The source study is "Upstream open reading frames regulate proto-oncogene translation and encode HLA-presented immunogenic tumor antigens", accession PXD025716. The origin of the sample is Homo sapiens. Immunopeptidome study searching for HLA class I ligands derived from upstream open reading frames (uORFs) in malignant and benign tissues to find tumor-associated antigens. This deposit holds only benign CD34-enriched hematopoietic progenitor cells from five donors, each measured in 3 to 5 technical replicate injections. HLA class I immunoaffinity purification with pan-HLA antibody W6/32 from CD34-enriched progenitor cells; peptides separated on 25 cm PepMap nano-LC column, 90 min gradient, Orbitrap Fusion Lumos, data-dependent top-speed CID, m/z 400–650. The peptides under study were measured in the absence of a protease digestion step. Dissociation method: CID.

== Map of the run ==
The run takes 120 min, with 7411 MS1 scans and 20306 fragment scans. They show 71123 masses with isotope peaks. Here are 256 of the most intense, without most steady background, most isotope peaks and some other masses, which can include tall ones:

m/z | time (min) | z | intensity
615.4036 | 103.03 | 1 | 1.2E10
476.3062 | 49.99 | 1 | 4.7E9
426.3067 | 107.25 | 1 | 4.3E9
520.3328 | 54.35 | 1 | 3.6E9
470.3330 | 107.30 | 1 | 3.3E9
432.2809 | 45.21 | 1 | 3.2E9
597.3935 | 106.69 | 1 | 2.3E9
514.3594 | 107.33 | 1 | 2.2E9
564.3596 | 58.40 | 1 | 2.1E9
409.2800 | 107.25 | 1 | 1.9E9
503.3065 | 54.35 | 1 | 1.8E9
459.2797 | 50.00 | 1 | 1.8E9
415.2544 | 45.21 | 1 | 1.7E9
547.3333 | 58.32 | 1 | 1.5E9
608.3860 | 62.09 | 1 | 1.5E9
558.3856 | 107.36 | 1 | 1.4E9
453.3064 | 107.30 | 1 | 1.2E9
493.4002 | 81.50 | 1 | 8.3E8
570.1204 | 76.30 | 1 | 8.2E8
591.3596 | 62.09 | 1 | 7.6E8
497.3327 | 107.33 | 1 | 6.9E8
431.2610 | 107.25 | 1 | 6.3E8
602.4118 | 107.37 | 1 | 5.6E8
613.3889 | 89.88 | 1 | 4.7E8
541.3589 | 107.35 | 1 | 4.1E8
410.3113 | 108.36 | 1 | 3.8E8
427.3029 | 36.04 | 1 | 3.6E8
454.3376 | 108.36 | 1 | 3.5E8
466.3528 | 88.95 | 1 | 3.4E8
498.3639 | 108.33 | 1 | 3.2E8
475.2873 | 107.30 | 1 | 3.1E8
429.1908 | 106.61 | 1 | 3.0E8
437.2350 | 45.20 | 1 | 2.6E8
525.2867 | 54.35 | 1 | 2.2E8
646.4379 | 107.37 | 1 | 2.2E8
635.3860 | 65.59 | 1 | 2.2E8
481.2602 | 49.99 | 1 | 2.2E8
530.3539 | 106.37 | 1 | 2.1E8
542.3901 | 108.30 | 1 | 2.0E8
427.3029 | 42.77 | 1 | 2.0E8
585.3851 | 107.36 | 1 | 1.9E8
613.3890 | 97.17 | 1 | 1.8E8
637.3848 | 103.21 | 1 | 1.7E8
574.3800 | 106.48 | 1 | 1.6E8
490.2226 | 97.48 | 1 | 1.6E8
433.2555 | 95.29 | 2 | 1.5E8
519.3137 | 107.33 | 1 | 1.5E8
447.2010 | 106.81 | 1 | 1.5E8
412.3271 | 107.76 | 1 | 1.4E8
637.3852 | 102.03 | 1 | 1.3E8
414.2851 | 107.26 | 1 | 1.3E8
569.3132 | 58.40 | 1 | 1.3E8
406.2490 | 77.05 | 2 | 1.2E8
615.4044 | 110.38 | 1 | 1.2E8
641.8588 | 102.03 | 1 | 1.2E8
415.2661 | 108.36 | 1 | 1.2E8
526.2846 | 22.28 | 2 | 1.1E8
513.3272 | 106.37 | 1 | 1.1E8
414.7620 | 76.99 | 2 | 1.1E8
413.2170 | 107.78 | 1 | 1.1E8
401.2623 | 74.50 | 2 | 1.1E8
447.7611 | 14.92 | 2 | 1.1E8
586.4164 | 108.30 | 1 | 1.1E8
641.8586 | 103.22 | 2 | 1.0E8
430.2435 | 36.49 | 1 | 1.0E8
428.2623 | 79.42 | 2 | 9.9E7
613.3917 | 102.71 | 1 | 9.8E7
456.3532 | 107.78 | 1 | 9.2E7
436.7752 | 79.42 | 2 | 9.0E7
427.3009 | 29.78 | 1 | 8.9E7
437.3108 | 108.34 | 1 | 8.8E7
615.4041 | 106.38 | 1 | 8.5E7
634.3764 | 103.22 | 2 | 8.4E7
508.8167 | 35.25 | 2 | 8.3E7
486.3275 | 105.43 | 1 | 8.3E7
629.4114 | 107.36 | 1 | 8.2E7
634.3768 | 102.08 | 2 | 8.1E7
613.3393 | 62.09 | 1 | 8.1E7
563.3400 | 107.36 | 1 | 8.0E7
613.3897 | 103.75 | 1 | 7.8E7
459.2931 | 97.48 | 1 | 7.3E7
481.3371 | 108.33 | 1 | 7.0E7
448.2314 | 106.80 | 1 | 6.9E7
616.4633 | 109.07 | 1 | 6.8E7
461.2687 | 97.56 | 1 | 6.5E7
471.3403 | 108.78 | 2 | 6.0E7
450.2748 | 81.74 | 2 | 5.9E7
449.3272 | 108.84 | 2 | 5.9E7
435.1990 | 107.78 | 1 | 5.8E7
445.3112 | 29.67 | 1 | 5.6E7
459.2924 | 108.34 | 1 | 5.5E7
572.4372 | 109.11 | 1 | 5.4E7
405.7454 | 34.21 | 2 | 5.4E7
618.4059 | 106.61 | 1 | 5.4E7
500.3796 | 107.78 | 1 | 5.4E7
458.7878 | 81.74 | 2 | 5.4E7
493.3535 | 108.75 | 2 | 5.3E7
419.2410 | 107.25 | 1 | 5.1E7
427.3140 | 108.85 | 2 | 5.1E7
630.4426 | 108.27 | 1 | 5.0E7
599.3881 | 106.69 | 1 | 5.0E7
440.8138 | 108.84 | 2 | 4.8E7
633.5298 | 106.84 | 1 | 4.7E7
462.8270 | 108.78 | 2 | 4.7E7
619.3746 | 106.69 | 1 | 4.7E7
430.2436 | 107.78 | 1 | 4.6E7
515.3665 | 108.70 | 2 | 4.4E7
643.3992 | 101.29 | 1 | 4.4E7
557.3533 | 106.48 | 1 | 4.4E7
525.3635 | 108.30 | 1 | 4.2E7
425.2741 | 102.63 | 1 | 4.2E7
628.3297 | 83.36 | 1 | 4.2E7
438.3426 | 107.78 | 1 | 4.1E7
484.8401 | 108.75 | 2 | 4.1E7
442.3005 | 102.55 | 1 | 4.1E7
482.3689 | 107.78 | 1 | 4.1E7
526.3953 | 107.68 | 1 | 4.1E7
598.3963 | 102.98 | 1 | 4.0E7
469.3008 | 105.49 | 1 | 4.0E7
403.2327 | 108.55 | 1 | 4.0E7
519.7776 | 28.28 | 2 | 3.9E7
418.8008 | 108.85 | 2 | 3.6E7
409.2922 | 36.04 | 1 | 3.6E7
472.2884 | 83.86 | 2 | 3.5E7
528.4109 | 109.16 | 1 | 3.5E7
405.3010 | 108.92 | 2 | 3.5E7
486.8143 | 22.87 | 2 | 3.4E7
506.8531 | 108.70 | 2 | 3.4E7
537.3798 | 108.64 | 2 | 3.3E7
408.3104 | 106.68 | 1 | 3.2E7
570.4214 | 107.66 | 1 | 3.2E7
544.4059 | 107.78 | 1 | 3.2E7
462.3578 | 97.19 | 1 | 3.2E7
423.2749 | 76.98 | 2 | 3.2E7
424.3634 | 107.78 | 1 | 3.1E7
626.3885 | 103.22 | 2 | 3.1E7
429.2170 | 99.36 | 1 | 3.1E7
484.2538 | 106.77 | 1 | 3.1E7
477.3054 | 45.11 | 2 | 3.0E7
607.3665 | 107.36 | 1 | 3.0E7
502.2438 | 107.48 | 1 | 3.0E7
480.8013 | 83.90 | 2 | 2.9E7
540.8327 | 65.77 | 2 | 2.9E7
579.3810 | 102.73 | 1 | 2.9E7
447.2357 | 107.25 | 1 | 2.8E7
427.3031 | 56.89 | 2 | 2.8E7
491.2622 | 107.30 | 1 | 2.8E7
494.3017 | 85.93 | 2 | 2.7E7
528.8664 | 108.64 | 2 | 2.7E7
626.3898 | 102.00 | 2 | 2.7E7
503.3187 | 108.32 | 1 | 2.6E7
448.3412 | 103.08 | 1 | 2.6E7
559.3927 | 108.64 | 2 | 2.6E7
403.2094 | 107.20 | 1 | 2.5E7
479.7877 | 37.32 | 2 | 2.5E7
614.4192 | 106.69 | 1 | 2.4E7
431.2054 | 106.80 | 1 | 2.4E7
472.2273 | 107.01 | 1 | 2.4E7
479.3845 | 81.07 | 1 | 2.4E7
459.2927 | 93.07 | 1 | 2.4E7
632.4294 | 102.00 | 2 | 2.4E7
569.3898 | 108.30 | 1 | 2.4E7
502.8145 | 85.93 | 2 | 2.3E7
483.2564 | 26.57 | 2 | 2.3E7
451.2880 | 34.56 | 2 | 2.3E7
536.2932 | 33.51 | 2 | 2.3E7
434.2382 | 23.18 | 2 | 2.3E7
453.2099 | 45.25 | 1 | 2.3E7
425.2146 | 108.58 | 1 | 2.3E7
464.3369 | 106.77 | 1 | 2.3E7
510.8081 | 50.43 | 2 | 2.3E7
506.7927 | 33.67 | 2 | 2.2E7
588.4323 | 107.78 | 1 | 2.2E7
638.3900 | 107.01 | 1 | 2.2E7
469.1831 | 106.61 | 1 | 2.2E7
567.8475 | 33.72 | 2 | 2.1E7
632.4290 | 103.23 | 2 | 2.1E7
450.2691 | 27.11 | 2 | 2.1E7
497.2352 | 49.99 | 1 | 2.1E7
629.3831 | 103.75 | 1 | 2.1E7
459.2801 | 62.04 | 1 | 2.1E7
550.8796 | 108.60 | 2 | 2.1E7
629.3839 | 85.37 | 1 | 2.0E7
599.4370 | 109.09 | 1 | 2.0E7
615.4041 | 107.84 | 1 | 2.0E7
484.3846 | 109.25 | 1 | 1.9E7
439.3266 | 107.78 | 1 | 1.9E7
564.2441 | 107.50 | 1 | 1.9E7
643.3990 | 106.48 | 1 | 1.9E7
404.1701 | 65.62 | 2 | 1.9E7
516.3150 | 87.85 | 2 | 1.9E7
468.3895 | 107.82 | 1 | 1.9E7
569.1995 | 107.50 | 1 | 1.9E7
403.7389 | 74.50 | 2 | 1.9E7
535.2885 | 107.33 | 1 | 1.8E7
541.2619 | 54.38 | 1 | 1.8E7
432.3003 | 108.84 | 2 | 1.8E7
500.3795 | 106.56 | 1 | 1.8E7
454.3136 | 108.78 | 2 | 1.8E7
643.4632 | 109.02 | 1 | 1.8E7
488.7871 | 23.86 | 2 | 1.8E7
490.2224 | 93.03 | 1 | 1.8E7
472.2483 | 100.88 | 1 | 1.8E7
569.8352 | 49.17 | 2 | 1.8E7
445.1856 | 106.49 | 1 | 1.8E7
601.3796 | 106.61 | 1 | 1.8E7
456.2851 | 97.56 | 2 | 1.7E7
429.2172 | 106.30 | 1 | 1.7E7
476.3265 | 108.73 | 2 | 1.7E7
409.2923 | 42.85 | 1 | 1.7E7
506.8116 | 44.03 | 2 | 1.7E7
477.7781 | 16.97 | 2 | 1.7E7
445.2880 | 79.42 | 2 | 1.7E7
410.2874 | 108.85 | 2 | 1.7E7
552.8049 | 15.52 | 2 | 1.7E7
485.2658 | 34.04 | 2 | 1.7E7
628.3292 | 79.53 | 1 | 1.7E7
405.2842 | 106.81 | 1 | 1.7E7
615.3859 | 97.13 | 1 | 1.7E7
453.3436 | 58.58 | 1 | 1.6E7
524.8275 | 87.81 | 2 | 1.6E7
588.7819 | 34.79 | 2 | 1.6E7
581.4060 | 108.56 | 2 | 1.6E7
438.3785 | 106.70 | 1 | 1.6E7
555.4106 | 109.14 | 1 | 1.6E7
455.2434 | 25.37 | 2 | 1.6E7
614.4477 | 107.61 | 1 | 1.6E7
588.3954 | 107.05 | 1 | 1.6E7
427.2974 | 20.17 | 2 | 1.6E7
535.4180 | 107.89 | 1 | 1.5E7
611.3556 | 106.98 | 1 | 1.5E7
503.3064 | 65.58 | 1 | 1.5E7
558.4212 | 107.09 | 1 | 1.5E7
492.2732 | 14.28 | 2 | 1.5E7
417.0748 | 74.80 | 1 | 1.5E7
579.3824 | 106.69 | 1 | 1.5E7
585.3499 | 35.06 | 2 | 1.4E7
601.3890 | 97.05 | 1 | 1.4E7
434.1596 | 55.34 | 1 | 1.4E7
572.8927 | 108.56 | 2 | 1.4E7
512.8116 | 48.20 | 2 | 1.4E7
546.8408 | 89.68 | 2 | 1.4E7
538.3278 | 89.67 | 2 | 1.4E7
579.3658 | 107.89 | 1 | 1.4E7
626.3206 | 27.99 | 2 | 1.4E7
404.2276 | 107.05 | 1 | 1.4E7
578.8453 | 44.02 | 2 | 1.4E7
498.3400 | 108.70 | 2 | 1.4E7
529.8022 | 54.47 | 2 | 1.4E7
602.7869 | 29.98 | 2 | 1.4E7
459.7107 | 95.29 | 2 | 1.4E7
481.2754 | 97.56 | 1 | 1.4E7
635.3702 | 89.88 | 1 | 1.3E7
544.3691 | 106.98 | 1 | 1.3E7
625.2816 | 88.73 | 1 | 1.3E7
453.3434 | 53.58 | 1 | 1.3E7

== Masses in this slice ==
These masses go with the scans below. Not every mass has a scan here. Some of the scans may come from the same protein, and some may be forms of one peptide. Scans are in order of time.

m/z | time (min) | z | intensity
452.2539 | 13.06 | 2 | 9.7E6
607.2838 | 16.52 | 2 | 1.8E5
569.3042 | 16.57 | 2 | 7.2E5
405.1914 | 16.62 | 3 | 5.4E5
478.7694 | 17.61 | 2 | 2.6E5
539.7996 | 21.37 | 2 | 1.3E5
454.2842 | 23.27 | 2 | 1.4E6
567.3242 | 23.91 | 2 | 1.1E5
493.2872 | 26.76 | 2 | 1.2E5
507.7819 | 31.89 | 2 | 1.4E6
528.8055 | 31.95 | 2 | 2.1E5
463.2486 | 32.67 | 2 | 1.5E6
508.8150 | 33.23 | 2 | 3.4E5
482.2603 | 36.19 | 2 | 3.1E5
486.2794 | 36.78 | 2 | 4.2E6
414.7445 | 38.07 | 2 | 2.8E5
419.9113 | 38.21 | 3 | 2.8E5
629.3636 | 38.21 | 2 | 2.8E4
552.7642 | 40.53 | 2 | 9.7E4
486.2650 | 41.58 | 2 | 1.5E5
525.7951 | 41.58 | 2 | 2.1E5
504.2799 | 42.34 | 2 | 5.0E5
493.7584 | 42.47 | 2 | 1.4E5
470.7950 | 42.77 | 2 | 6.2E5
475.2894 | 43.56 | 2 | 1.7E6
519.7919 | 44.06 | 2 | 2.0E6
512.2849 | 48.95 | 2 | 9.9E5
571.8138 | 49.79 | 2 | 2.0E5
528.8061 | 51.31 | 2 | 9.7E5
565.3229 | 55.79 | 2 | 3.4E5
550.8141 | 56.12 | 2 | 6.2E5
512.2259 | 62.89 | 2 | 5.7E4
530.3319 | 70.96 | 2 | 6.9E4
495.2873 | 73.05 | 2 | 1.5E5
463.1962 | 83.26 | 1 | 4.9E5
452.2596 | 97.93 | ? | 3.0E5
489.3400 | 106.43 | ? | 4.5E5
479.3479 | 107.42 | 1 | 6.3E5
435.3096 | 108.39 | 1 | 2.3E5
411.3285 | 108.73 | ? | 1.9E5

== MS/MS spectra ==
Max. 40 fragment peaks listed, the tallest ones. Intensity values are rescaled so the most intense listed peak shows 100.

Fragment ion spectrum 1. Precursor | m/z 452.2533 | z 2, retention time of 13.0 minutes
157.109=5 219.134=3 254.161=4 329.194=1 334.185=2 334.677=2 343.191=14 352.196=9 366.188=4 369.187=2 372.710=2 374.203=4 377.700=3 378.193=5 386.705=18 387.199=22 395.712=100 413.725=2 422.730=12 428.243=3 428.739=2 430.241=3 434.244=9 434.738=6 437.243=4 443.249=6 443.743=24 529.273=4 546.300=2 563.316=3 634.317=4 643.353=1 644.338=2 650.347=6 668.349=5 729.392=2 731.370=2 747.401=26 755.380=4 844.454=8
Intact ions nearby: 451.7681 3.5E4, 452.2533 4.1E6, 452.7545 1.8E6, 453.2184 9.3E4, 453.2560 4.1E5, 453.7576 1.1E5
Leading candidate: RPSTSRSL, confident
Protein: Vimentin (VIM, P08670)
Matched peaks: 219.134 y2, 254.161 b2, 334.185 b6-H2O^2+, 334.677 b6-NH3^2+, 343.191 b6^2+, 374.203 y7^2+, 377.700 b7-H2O^2+, 378.193 b7-NH3^2+, 386.705 b7^2+, 443.249 prec-H2O^2+, 443.743 prec-NH3^2+, 529.273 b5, 563.316 y5, 650.347 y6, 668.349 b6-NH3, 729.392 y7-H2O, 747.401 y7, 755.380 b7-NH3

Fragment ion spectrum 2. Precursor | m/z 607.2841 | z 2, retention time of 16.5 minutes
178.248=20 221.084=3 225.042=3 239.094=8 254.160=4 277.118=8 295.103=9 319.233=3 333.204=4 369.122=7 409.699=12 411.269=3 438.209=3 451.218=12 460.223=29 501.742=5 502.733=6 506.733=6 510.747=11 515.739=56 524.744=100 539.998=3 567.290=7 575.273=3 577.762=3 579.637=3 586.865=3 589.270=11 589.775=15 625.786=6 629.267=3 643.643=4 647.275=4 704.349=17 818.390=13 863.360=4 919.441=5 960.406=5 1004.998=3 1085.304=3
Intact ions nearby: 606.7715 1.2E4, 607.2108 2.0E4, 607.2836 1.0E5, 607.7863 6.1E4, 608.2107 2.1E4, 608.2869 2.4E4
Leading candidate: RPPSEHNTEF, confident
Protein: Unconventional myosin-If (MYO1F, O00160)
Matched peaks: 254.160 b2, 277.118 y2-H2O, 333.204 b3-H2O, 409.699 b7^2+, 451.218 b8-H2O^2+, 460.223 b8^2+, 515.739 b9-H2O^2+, 524.744 b9^2+, 567.290 b5, 629.267 y5-H2O, 647.275 y5, 704.349 b6, 818.390 b7, 863.360 y7, 919.441 b8, 960.406 y8

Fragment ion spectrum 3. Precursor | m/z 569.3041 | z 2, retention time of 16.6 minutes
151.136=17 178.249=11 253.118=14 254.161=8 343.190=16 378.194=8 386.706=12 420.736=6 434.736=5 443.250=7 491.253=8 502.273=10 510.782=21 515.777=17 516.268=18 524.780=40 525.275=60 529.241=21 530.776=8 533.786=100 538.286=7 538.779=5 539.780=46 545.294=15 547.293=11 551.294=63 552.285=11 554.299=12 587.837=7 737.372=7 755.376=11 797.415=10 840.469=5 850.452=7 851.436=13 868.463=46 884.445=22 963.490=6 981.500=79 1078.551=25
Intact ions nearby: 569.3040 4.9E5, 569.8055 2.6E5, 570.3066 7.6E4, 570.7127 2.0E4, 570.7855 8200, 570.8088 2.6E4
Relative to scan 1, the neutral mass is about 234.10 Da heavier. The peaks in common include scan 1's b2, b6^2+ and b7^2+. Moved by the same mass, divided by the ion's charge: that scan's y5 to 797.415 (y7 here), y6 to 884.445 (y8 here), y7 to 981.500 (y9 here), y7^2+ to 491.253 (y9^2+ here).
Leading candidate: RPSTSRSLYA, confident
Protein: Vimentin (VIM, P08670)
Matched peaks: 253.118 y2, 254.161 b2, 343.190 b6^2+, 378.194 b7-NH3^2+, 386.706 b7^2+, 434.736 b8-NH3^2+, 443.250 b8^2+, 491.253 y9^2+, 515.777 b9-H2O^2+, 516.268 b9-NH3^2+, 524.780 b9^2+, 755.376 b7-NH3, 797.415 y7, 868.463 b8-NH3, 884.445 y8, 963.490 y9-H2O, 981.500 y9

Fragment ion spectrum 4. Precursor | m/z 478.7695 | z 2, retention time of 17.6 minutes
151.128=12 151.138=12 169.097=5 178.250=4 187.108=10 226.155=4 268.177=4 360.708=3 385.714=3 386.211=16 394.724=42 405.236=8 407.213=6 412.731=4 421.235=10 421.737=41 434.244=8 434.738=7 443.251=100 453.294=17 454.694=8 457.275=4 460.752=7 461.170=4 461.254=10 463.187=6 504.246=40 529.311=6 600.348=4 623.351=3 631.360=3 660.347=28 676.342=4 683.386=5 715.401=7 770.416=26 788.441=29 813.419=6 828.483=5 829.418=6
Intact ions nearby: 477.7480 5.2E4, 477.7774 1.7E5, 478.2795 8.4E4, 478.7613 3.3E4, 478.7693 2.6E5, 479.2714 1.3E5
Leading candidate: APKRPPSGF, confident
Protein: High mobility group protein B3 (HMGB3, O15347)
Matched peaks: 169.097 b2, 226.155 internal PK, 386.211 y7-NH3^2+, 394.724 y7^2+, 434.244 y8-H2O^2+, 434.738 y8-NH3^2+, 443.251 y8^2+, 453.294 b4, 504.246 y5, 660.347 y6, 788.441 y7

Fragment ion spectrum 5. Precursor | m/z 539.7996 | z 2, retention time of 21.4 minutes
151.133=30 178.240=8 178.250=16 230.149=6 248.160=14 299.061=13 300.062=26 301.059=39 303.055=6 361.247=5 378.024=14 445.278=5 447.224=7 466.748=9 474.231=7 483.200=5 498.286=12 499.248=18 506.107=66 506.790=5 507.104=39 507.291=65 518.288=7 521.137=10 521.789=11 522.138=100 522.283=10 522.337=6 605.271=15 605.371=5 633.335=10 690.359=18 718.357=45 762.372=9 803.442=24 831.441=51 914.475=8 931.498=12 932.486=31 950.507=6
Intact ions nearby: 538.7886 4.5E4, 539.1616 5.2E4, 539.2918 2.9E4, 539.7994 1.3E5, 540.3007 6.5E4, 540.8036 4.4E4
Leading candidate: RSTEMILTK, confident
Protein: MAX gene-associated protein (MGA, Q8IWI9)
Matched peaks: 230.149 y2-H2O, 248.160 y2, 361.247 y3, 466.748 b8^2+, 474.231 b4, 605.271 b5, 605.371 y5, 690.359 a6, 718.357 b6, 803.442 a7, 831.441 b7, 914.475 b8-H2O, 932.486 b8

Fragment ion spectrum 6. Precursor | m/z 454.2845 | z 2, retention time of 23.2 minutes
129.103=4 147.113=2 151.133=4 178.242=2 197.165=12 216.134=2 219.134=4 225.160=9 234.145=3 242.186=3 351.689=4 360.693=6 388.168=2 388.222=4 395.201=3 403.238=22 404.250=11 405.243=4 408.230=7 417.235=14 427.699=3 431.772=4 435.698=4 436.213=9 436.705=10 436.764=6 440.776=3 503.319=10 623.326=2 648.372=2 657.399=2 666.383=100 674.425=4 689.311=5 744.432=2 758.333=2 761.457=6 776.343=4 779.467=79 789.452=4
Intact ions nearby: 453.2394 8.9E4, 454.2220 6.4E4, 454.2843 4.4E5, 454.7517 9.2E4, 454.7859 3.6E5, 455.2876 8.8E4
Leading candidate: KIYVGLSK, confident
Protein: SWI/SNF-related matrix-associated actin-dependent regulator of chromatin subfamily A member 5 (SMARCA5, O60264)
Matched peaks: 129.103 y1-H2O, 147.113 y1, 216.134 y2-H2O, 225.160 b2-NH3, 234.145 y2, 242.186 b2, 388.222 b3-NH3, 404.250 y4, 503.319 y5, 648.372 y6-H2O, 657.399 b6-NH3, 666.383 y6, 674.425 b6, 744.432 b7-NH3, 761.457 b7, 779.467 y7

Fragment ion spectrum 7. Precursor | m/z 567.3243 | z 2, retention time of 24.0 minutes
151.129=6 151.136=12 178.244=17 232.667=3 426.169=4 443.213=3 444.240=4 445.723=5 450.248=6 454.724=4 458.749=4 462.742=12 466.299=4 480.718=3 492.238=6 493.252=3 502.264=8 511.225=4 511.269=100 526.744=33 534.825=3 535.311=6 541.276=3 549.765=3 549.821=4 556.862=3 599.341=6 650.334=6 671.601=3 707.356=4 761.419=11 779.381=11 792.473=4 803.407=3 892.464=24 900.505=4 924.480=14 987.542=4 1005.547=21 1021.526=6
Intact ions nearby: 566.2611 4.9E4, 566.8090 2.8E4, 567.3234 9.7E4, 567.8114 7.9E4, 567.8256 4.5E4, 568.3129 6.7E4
Leading candidate: KLIEDSTLSK, confident
Protein: Ubiquitin carboxyl-terminal hydrolase 24 (USP24, Q9UPU5)
Matched peaks: 466.299 b4-H2O, 535.311 y5, 599.341 b5, 650.334 y6, 779.381 y7, 892.464 y8, 900.505 b8, 987.542 b9, 1005.547 y9

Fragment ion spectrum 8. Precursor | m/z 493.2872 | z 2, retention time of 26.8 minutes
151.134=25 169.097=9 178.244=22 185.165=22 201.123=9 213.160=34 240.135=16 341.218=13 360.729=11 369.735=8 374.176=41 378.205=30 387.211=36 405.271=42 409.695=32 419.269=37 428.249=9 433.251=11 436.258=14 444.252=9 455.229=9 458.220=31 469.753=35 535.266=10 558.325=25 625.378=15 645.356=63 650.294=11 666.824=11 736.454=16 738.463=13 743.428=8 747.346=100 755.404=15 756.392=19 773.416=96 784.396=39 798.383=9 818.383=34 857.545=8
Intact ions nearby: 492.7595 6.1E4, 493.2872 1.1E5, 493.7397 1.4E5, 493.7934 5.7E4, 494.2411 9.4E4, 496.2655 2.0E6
Leading candidate: VLQSPGLSGK, probable
Protein: Protein flightless-1 homolog (FLII, Q13045)
Matched peaks: 185.165 a2, 213.160 b2, 341.218 b3, 378.205 y8-H2O^2+, 387.211 y8^2+, 428.249 b4, 558.325 y6, 645.356 y7, 755.404 y8-H2O, 756.392 y8-NH3, 773.416 y8

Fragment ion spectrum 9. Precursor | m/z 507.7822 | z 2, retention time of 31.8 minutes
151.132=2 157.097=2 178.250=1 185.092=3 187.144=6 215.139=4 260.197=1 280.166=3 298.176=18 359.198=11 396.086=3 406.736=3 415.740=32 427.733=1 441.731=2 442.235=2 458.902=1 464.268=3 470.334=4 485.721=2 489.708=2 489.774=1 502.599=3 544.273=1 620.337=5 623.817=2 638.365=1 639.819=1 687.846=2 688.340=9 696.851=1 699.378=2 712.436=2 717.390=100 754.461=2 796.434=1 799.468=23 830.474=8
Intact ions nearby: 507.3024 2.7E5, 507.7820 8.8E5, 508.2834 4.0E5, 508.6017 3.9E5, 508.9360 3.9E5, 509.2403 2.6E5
Leading candidate: SPLPSRTGSL, confident
Protein: Codanin-1 (CDAN1, Q8IWY9)
Matched peaks: 157.097 a2, 185.092 b2, 280.166 b3-H2O, 298.176 b3, 359.198 y7^2+, 406.736 y8-H2O^2+, 415.740 y8^2+, 442.235 b9^2+, 464.268 y9^2+, 620.337 y6, 638.365 b6, 699.378 y7-H2O, 717.390 y7, 796.434 b8, 830.474 y8

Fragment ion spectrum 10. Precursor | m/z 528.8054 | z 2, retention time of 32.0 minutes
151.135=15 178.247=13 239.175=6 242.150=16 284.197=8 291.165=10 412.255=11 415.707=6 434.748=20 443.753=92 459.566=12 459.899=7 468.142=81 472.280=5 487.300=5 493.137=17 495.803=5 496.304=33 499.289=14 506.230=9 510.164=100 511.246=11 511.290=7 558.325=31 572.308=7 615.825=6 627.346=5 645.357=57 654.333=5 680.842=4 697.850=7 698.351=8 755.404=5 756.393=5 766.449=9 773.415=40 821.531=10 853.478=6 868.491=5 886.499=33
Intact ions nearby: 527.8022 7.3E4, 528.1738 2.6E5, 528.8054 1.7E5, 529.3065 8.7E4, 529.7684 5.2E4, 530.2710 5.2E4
Relative to scan 8, this peptide measures about 71.04 Da heavier. The peaks in common include scan 8's y6, y7 and y8. Shifted by that mass: that scan's b2 to 284.197 (b3 here), b3 to 412.255 (b4 here), b4 to 499.289 (b5 here).
Leading candidate: AVLQSPGLSGK, confident
Protein: Protein flightless-1 homolog (FLII, Q13045)
Matched peaks: 242.150 internal LQ, 284.197 b3, 291.165 y3, 412.255 b4, 434.748 y9-H2O^2+, 443.753 y9^2+, 499.289 b5, 558.325 y6, 627.346 y7-H2O, 645.357 y7, 755.404 y8-H2O, 756.393 y8-NH3, 766.449 b8, 773.415 y8, 853.478 b9, 868.491 y9-H2O, 886.499 y9

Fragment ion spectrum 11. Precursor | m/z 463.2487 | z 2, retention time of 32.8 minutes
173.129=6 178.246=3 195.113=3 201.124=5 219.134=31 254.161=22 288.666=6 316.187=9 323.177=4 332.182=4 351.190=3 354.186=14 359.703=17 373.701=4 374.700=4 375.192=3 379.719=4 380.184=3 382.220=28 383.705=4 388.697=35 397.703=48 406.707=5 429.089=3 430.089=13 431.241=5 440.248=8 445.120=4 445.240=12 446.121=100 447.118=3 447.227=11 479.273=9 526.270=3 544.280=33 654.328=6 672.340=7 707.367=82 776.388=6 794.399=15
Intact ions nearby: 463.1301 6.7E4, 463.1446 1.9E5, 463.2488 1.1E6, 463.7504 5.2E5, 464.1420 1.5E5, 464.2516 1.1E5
Leading candidate: PRQPPMSL, confident
Protein: Protein flightless-1 homolog (FLII, Q13045)
Matched peaks: 195.113 internal PP, 201.124 y2-H2O, 219.134 y2, 254.161 b2, 288.666 b5^2+, 354.186 b6^2+, 382.220 b3, 388.697 b7-H2O^2+, 397.703 b7^2+, 447.227 y4, 479.273 b4, 526.270 y5-H2O, 544.280 y5, 654.328 y6-H2O, 672.340 y6, 707.367 b6, 776.388 b7-H2O, 794.399 b7

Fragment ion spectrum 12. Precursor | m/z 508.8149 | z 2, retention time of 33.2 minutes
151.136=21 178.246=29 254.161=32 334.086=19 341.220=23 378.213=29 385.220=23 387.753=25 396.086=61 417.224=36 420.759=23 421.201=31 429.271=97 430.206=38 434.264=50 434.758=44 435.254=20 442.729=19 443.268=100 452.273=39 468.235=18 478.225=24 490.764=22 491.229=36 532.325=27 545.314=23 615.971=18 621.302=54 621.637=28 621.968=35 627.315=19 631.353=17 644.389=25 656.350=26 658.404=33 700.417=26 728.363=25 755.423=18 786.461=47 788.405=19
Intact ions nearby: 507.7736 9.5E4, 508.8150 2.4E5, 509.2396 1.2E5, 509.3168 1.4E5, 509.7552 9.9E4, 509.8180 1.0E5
Leading candidate: RPYKLQVL, confident
Protein: ATPase family gene 2 protein homolog A (AFG2A, Q8NB90)
Matched peaks: 254.161 b2, 341.220 y3-H2O, 385.220 b6-NH3^2+, 417.224 b3, 434.264 b7-H2O^2+, 434.758 b7-NH3^2+, 443.268 b7^2+, 545.314 b4, 658.404 b5, 786.461 b6

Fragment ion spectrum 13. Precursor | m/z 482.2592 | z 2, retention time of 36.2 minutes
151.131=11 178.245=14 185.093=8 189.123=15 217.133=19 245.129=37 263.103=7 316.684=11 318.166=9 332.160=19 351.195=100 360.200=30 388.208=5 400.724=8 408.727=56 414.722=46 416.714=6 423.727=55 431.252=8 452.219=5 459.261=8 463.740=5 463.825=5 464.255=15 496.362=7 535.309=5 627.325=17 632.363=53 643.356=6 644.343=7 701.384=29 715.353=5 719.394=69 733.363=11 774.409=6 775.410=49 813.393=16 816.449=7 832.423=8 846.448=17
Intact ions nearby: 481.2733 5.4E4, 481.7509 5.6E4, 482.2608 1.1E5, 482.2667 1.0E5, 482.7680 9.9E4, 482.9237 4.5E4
Leading candidate: FPSPSKTSL, confident
Protein: Ankyrin repeat and LEM domain-containing protein 2 (ANKLE2, Q86XL3)
Matched peaks: 185.093 internal PS, 217.133 a2, 245.129 b2, 316.684 y6^2+, 332.160 b3, 351.195 y7-H2O^2+, 360.200 y7^2+, 408.727 y8^2+, 416.714 b8^2+, 431.252 y4-NH3, 535.309 y5, 632.363 y6, 644.343 b6, 701.384 y7-H2O, 719.394 y7, 816.449 y8, 832.423 b8

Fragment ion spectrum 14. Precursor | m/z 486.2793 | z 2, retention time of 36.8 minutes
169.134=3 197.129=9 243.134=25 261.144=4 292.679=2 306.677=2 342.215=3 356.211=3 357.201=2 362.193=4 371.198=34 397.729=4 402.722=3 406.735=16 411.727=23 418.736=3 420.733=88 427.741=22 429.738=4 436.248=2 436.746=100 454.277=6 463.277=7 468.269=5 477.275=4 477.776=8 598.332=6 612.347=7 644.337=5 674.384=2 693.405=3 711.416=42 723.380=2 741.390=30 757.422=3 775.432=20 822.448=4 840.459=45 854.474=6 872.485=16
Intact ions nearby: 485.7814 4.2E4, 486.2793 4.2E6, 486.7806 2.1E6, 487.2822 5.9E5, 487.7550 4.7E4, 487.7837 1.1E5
Leading candidate: VPTRGSLEL, confident
Protein: U3 small nucleolar ribonucleoprotein protein IMP3 (IMP3, Q9NV31)
Matched peaks: 169.134 a2, 197.129 b2, 243.134 y2-H2O, 261.144 y2, 356.211 b7^2+, 411.727 b8-H2O^2+, 420.733 b8^2+, 427.741 y8-H2O^2+, 436.746 y8^2+, 454.277 b4, 477.275 prec-H2O^2+, 598.332 b6, 612.347 internal PTRGSL, 674.384 y6, 693.405 b7-H2O, 711.416 b7, 757.422 y7-H2O, 775.432 y7, 822.448 b8-H2O, 840.459 b8, 854.474 y8-H2O, 872.485 y8

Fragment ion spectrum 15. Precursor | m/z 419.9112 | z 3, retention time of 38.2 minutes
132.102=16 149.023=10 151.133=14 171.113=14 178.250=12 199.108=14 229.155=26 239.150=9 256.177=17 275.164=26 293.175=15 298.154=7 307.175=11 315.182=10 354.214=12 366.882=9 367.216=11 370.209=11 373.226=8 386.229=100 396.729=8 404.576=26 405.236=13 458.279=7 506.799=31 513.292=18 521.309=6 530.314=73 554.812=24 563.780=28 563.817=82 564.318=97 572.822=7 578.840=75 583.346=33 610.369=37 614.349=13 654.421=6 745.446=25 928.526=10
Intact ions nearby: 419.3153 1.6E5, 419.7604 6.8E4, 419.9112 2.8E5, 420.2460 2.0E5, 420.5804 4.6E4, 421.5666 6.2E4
Leading candidate: TPWKPSKSTLL, probable
Protein: Protein EVI2B (EVI2B, P34910)
Matched peaks: 132.102 y1, 171.113 a2, 199.108 b2, 373.226 y7^2+, 386.229 y10^3+, 521.309 y9-H2O^2+, 530.314 y9^2+, 554.812 b10-H2O^2+, 563.817 b10^2+, 564.318 b10^2+ isotope, 578.840 y10^2+, 614.349 internal PSKSTL, 745.446 y7

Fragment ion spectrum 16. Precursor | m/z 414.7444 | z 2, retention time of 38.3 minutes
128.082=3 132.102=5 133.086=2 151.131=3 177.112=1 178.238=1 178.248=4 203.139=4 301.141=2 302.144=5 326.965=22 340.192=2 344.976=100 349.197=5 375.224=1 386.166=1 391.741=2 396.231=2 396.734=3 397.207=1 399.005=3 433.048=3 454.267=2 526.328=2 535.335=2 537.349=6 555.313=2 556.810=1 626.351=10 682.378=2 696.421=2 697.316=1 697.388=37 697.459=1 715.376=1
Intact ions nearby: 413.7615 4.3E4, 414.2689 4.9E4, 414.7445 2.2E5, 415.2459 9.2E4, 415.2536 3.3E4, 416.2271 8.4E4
Leading candidate: KPDLTAAL, confident
Protein: Vimentin (VIM, P08670) (or a close relative)
Matched peaks: 132.102 y1, 203.139 y2, 340.192 b7-H2O^2+, 349.197 b7^2+, 375.224 y4, 454.267 b4, 555.313 b5, 626.351 b6, 682.378 y7-H2O, 697.388 b7

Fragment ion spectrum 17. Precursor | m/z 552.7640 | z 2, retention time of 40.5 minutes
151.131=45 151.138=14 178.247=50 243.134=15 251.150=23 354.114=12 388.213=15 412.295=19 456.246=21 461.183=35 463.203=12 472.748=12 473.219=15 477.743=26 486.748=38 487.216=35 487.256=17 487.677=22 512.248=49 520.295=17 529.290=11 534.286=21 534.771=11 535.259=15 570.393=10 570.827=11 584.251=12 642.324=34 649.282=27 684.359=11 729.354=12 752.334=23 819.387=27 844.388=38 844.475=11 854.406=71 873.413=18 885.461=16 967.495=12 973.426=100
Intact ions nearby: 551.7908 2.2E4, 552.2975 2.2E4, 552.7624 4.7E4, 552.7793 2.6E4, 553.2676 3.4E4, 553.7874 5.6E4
Leading candidate: KPTEWSDEL, confident
Protein: E3 ubiquitin-protein ligase UBR2 (UBR2, Q8IWV8)
Matched peaks: 243.134 y2-H2O, 456.246 b4, 463.203 y4, 487.216 b8^2+, 642.324 b5, 649.282 y5, 729.354 b6, 844.388 b7, 973.426 b8

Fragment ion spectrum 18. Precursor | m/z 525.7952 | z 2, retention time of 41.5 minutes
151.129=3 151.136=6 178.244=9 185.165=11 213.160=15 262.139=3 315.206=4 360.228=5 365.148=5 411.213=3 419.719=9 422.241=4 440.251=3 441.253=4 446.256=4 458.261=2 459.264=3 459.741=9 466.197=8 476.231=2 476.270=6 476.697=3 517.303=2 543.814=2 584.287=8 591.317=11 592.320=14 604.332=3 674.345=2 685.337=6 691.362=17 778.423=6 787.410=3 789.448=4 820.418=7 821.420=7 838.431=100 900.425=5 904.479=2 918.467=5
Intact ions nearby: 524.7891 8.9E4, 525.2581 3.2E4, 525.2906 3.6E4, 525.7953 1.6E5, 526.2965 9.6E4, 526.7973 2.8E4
Leading candidate: VLFSQTLDK, confident
Protein: Phosphorylase b kinase regulatory subunit beta (PHKB, Q93100)
Matched peaks: 185.165 a2, 213.160 b2, 262.139 y2, 360.228 b3, 419.719 y7^2+, 458.261 y4-H2O, 476.270 y4, 604.332 y5, 691.362 y6, 789.448 b7, 820.418 y7-H2O, 821.420 y7-H2O isotope, 838.431 y7, 904.479 b8

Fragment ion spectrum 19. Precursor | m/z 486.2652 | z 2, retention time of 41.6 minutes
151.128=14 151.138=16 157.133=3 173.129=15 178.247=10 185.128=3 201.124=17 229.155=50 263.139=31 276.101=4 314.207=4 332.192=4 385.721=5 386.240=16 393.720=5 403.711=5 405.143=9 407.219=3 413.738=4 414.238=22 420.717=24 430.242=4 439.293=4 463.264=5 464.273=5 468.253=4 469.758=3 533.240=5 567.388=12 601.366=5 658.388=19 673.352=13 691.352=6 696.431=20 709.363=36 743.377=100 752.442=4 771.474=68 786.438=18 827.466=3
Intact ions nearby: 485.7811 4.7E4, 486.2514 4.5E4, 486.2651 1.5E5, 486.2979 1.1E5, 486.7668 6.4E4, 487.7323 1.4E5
Leading candidate: SGMEKPLPL, confident
Protein: Stimulator of interferon genes protein (STING1, Q86WV6)
Matched peaks: 229.155 y2, 276.101 b3, 405.143 b4, 414.238 y7^2+, 420.717 b8^2+, 439.293 y4, 533.240 b5, 567.388 y5, 696.431 y6, 743.377 b7, 827.466 y7
Likely interfering peptide: TVLGGVLGQK/2 at m/z 486.30, with 201.124 b2, 314.207 b3, 332.192 y3, 601.366 y6, 658.388 y7, 771.474 y8

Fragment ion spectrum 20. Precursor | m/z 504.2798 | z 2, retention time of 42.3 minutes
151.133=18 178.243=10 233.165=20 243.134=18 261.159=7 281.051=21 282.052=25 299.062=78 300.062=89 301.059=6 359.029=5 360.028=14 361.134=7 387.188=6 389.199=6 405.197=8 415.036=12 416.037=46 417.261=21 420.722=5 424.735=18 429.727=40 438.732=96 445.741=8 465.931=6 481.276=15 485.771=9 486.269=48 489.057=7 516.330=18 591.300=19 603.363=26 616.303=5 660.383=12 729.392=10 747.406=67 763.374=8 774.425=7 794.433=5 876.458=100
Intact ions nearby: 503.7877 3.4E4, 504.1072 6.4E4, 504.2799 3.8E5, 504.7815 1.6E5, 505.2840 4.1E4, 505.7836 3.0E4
Leading candidate: FIRVSGSEL, confident
Protein: 26S proteasome regulatory subunit 8 (PSMC5, P62195)
Matched peaks: 233.165 a2, 243.134 y2-H2O, 261.159 b2, 361.134 internal SGSE, 387.188 y4-H2O, 405.197 y4, 417.261 b3, 429.727 b8-H2O^2+, 438.732 b8^2+, 516.330 b4, 591.300 y6, 603.363 b5, 660.383 b6, 876.458 b8

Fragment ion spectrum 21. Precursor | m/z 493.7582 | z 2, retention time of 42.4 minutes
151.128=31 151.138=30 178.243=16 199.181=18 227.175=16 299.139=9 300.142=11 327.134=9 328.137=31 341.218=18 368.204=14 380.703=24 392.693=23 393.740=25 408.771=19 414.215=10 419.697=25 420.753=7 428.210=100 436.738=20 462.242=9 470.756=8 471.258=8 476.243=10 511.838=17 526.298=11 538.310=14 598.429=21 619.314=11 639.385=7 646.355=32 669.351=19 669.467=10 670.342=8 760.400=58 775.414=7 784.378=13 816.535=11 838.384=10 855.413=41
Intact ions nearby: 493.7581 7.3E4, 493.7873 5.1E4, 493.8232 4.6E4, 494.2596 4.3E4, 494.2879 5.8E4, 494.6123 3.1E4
Leading candidate: NPRIGMDAL, confident
Protein: Pre-mRNA-splicing factor ATP-dependent RNA helicase PRP16 (DHX38, Q92620)
Matched peaks: 368.204 b3, 392.693 b7^2+, 419.697 b8-NH3^2+, 428.210 b8^2+, 436.738 y8^2+, 538.310 b5, 619.314 y6, 669.351 b6, 775.414 y7, 784.378 b7, 838.384 b8-NH3, 855.413 b8

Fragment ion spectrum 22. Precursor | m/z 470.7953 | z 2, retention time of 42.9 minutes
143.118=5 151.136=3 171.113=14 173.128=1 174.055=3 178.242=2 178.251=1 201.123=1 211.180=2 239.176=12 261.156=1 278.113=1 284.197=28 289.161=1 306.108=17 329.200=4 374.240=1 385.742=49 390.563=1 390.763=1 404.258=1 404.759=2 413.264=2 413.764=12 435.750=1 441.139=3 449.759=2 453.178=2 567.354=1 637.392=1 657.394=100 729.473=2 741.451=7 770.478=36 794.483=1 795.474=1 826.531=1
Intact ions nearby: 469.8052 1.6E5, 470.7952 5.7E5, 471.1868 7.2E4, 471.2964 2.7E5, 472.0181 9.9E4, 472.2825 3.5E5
Leading candidate: AVLPSVLNK, confident
Protein: Mini-chromosome maintenance complex-binding protein (MCMBP, Q9BTE3)
Matched peaks: 143.118 a2, 171.113 b2, 261.156 y2, 284.197 b3, 329.200 y6^2+, 374.240 y3, 385.742 y7^2+, 567.354 b6, 657.394 y6, 770.478 y7, 794.483 b8

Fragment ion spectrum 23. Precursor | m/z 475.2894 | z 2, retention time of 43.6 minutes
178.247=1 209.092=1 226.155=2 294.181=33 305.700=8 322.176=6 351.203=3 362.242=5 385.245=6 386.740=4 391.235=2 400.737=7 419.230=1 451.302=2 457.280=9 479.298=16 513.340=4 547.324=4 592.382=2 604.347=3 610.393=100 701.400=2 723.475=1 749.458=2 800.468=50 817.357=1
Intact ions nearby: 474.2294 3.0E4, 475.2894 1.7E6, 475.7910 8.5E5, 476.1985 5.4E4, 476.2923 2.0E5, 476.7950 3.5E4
Leading candidate: EPIPKGPVL, confident
Protein: Nurim (NRM, Q8IXM6)
Matched peaks: 209.092 b2-H2O, 226.155 internal PK, 305.700 y6^2+, 322.176 b3-H2O, 351.203 b7-H2O^2+, 362.242 y7^2+, 385.245 y4, 400.737 b8-H2O^2+, 419.230 b4-H2O, 479.298 internal PKGPV, 513.340 y5, 547.324 b5-H2O, 604.347 b6-H2O, 610.393 y6, 701.400 b7-H2O, 723.475 y7, 800.468 b8-H2O

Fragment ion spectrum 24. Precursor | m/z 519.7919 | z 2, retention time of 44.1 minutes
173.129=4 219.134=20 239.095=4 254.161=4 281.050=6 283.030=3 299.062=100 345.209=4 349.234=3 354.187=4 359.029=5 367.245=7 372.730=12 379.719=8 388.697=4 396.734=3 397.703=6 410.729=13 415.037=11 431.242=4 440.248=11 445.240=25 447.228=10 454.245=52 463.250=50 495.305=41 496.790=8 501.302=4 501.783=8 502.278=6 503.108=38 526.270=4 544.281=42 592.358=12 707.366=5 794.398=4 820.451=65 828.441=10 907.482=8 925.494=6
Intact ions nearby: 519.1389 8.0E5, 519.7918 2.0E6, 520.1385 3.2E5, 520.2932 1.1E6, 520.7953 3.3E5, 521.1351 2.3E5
Against scan 11, this peptide measures about 113.09 Da heavier. Recurring here: scan 11's y2, y4 and y5. Shifted by that mass, divided by the ion's charge: that scan's b2 to 367.245 (b3 here), b3 to 495.305 (b4 here), b4 to 592.358 (b5 here), b5^2+ to 345.209 (b6^2+ here), b6 to 820.451 (b7 here).
Leading candidate: LPRQPPMSL, confident
Protein: Protein flightless-1 homolog (FLII, Q13045)
Matched peaks: 219.134 y2, 254.161 internal PR, 345.209 b6^2+, 349.234 b3-H2O, 367.245 b3, 410.729 b7^2+, 445.240 b8-H2O^2+, 447.228 y4, 454.245 b8^2+, 463.250 y8^2+, 495.305 b4, 526.270 y5-H2O, 544.281 y5, 592.358 b5, 707.366 internal PRQPPM, 820.451 b7, 828.441 y7, 907.482 b8, 925.494 y8

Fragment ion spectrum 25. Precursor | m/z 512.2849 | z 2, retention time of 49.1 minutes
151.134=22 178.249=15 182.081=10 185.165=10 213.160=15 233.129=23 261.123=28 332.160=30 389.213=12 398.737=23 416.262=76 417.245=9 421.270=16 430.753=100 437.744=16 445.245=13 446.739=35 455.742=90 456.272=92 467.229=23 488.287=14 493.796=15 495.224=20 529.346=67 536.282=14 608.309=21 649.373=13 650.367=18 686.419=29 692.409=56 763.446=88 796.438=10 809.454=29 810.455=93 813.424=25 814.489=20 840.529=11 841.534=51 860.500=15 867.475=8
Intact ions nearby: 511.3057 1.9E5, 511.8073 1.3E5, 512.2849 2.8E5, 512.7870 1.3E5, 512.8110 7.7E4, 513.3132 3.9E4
Leading candidate: YPAYLGARL, confident
Protein: V-type proton ATPase catalytic subunit A (ATP6V1A, P38606)
Matched peaks: 233.129 a2, 261.123 b2, 332.160 b3, 416.262 y4, 430.753 y8^2+, 445.245 internal PAYL, 446.739 b8^2+, 467.229 a4, 495.224 b4, 529.346 y5, 608.309 b5, 692.409 y6, 763.446 y7, 860.500 y8

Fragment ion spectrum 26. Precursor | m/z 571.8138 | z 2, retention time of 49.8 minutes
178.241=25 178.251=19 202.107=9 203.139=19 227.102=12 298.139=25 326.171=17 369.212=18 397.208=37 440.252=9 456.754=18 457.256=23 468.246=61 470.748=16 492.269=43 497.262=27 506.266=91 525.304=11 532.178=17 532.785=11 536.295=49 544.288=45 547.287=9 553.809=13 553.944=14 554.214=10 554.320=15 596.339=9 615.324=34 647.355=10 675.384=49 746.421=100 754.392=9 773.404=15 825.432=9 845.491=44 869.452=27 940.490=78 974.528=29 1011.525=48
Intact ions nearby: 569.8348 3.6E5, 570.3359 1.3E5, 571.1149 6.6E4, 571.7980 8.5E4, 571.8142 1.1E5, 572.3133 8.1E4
Leading candidate: APEVAKSWAAL, confident
Protein: Serine/threonine-protein kinase SMG1 (SMG1, Q96Q15)
Matched peaks: 203.139 y2, 227.102 internal PE, 298.139 b3, 326.171 internal PEV, 369.212 a4, 397.208 b4, 440.252 a5, 468.246 b5, 470.748 b9^2+, 497.262 b10-H2O^2+, 506.266 b10^2+, 525.304 internal PEVAK, 536.295 y10^2+, 547.287 y5, 596.339 b6, 675.384 y6, 746.421 y7, 845.491 y8, 869.452 b8, 940.490 b9, 974.528 y9, 1011.525 b10

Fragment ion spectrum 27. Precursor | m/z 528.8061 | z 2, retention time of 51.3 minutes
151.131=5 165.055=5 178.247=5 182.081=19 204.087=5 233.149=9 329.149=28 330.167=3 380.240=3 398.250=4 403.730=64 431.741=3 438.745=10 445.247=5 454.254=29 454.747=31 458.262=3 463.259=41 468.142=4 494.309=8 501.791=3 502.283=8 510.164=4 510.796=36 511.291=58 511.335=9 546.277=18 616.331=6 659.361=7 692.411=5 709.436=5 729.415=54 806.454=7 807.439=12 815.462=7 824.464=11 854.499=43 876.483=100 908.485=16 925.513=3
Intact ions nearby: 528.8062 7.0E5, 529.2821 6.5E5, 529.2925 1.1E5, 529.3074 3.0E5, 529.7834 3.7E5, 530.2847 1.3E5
Leading candidate: QLRLPTDTL, confident
Protein: Guanylate-binding protein 4 (GBP4, Q96PP9)
Matched peaks: 233.149 y2, 330.167 y3-H2O, 380.240 b3-H2O, 398.250 b3, 403.730 b7-H2O^2+, 454.254 b8-H2O^2+, 454.747 b8-NH3^2+, 463.259 b8^2+, 494.309 b4-NH3, 511.335 b4, 546.277 y5, 659.361 y6, 692.411 b6-NH3, 709.436 b6, 806.454 b7-H2O, 807.439 b7-NH3, 815.462 y7, 824.464 b7, 908.485 b8-NH3, 925.513 b8
Likely interfering peptide: KTLDSALFY/2 at m/z 529.28, with 182.081 y1, 329.149 y2, 458.262 b4, 616.331 b6, 729.415 b7, 876.483 b8

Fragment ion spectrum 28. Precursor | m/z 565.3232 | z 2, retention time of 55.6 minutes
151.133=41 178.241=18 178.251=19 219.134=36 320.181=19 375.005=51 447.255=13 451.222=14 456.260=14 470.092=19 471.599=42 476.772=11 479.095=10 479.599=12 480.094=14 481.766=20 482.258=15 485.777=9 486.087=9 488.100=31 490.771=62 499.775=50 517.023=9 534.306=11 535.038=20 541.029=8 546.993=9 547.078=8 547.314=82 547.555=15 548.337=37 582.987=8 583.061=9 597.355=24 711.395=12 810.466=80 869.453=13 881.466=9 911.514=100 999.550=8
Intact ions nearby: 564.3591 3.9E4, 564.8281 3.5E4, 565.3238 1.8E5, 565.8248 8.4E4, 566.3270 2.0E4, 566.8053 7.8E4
Leading candidate: MPRIVNVTSL, confident
Protein: MAX gene-associated protein (MGA, Q8IWI9)
Matched peaks: 219.134 y2, 320.181 y3, 447.255 b8-H2O^2+, 456.260 b8^2+, 490.771 b9-H2O^2+, 499.775 b9^2+, 597.355 b5, 711.395 b6, 810.466 b7, 911.514 b8

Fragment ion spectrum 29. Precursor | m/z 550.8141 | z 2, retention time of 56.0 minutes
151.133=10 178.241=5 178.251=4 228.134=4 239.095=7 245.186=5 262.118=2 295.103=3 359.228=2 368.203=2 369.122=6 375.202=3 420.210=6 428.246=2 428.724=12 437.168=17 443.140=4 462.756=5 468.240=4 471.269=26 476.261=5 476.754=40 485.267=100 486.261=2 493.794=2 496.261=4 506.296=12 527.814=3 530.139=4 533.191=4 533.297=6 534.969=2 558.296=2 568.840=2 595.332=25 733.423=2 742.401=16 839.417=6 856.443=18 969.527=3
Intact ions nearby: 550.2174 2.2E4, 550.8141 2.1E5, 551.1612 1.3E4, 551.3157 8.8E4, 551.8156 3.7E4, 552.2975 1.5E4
Leading candidate: NPRQVFNLL, confident
Protein: Diacylglycerol kinase alpha (DGKA, P23743)
Matched peaks: 228.134 internal QV, 245.186 y2, 262.118 internal FN, 359.228 y3, 368.203 b3, 375.202 internal QVF, 420.210 b7-NH3^2+, 428.724 b7^2+, 476.261 b8-H2O^2+, 476.754 b8-NH3^2+, 485.267 b8^2+, 493.794 y8^2+, 496.261 b4, 506.296 y4, 595.332 b5, 733.423 y6, 742.401 b6, 839.417 b7-NH3, 856.443 b7, 969.527 b8

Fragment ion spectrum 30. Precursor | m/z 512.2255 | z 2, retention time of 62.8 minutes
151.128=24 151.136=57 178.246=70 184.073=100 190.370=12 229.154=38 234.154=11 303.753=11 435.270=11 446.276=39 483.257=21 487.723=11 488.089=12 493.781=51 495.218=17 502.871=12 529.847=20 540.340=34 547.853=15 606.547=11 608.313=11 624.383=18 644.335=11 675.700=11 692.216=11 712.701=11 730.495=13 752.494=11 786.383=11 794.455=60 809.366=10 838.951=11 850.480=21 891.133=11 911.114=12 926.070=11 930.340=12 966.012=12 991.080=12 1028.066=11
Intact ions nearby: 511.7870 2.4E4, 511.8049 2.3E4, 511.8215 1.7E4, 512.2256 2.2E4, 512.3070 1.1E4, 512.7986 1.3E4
Leading candidate: unassigned

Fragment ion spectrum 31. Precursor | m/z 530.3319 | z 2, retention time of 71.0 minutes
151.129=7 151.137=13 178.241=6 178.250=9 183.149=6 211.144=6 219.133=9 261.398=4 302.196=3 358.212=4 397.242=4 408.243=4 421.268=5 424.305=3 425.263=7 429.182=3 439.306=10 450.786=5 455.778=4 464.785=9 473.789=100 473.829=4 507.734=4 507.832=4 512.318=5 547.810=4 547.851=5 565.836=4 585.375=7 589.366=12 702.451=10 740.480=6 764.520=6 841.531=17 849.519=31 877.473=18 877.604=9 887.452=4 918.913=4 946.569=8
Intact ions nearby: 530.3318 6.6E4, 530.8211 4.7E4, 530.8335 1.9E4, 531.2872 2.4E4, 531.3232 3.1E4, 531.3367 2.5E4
Leading candidate: LPFLRITSL, confident
Protein: E3 ubiquitin-protein ligase UBR3 (UBR3, Q6ZT12)
Matched peaks: 183.149 a2, 211.144 b2, 219.133 y2, 358.212 b3, 421.268 b7^2+, 425.263 y7^2+, 455.778 b8-H2O^2+, 464.785 b8^2+, 473.789 y8^2+, 589.366 y5, 702.451 y6, 740.480 b6, 841.531 b7, 849.519 y7, 946.569 y8

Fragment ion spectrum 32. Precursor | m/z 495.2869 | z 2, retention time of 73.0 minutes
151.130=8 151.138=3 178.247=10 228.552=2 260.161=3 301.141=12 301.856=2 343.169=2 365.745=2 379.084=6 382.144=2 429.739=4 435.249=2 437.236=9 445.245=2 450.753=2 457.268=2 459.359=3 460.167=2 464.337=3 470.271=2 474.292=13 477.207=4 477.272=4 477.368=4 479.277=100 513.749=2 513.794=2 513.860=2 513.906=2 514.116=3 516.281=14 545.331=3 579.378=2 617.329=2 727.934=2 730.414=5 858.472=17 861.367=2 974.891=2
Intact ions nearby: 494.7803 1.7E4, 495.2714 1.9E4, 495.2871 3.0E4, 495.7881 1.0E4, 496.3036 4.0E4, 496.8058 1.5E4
Leading candidate: APYLATLQL, confident
Protein: Mediator of RNA polymerase II transcription subunit 13-like (MED13L, Q71F56)
Matched peaks: 260.161 y2, 445.245 b4, 457.268 y4-NH3, 474.292 y4, 516.281 b5, 545.331 y5, 617.329 b6, 730.414 b7, 858.472 b8

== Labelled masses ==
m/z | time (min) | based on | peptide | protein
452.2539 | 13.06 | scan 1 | RPSTSRSL | VIM
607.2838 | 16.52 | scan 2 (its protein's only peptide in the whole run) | RPPSEHNTEF | MYO1F (rests on one peptide)
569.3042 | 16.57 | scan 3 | RPSTSRSLYA | VIM
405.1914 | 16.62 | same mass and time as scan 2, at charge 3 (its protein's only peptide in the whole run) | RPPSEHNTEF | MYO1F (rests on one peptide)
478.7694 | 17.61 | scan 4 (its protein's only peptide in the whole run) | APKRPPSGF | HMGB3 (rests on one peptide)
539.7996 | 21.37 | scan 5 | RSTEMILTK | MGA
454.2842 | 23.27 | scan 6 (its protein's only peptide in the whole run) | KIYVGLSK | SMARCA5 (rests on one peptide)
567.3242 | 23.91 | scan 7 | KLIEDSTLSK | USP24
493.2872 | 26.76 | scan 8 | VLQSPGLSGK | FLII
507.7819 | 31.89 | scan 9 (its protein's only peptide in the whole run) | SPLPSRTGSL | CDAN1 (rests on one peptide)
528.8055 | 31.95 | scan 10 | AVLQSPGLSGK | FLII
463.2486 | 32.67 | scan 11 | PRQPPMSL | FLII
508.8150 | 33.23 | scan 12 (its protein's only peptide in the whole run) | RPYKLQVL | AFG2A (rests on one peptide)
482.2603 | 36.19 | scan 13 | FPSPSKTSL | ANKLE2
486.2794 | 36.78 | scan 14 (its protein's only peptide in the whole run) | VPTRGSLEL | IMP3 (rests on one peptide)
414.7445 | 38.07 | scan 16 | KPDLTAAL | VIM (or a close relative)
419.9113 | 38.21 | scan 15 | TPWKPSKSTLL | EVI2B
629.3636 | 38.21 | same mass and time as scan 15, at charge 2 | TPWKPSKSTLL | EVI2B
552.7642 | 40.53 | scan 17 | KPTEWSDEL | UBR2
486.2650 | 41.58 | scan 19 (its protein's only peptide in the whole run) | SGMEKPLPL | STING1 (rests on one peptide)
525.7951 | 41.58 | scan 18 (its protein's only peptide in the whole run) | VLFSQTLDK | PHKB (rests on one peptide)
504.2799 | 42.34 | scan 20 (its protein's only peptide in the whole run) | FIRVSGSEL | PSMC5 (rests on one peptide)
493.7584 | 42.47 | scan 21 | NPRIGMDAL | DHX38
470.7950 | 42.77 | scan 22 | AVLPSVLNK | MCMBP
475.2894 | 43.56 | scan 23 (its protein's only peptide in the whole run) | EPIPKGPVL | NRM (rests on one peptide)
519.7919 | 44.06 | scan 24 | LPRQPPMSL | FLII
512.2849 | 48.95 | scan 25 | YPAYLGARL | ATP6V1A
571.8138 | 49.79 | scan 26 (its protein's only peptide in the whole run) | APEVAKSWAAL | SMG1 (rests on one peptide)
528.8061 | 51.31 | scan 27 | QLRLPTDTL | GBP4
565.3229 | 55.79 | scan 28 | MPRIVNVTSL | MGA
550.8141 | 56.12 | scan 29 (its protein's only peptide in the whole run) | NPRQVFNLL | DGKA (rests on one peptide)
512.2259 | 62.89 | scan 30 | unknown | -
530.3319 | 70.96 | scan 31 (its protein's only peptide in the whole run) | LPFLRITSL | UBR3 (rests on one peptide)
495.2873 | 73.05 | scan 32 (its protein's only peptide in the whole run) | APYLATLQL | MED13L (rests on one peptide)
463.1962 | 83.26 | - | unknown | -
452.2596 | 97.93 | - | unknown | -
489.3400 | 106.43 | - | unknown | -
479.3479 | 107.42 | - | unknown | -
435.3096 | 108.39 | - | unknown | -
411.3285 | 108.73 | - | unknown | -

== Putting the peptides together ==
- Scans 1, 3 and 16: 3 peptides of Vimentin (VIM, P08670). These scans cover residues 45-54 and 262-269 of its 466 residues. 1 of the peptides could also come from a close relative.
- Scans 5 and 28: 2 peptides of MAX gene-associated protein (MGA, Q8IWI9). These scans cover residues 91-99 and 2648-2657 of its 3065 residues.
- Scans 8, 10, 11 and 24: 4 peptides of Protein flightless-1 homolog (FLII, Q13045). These scans cover residues 852-862 and 882-890 of its 1269 residues.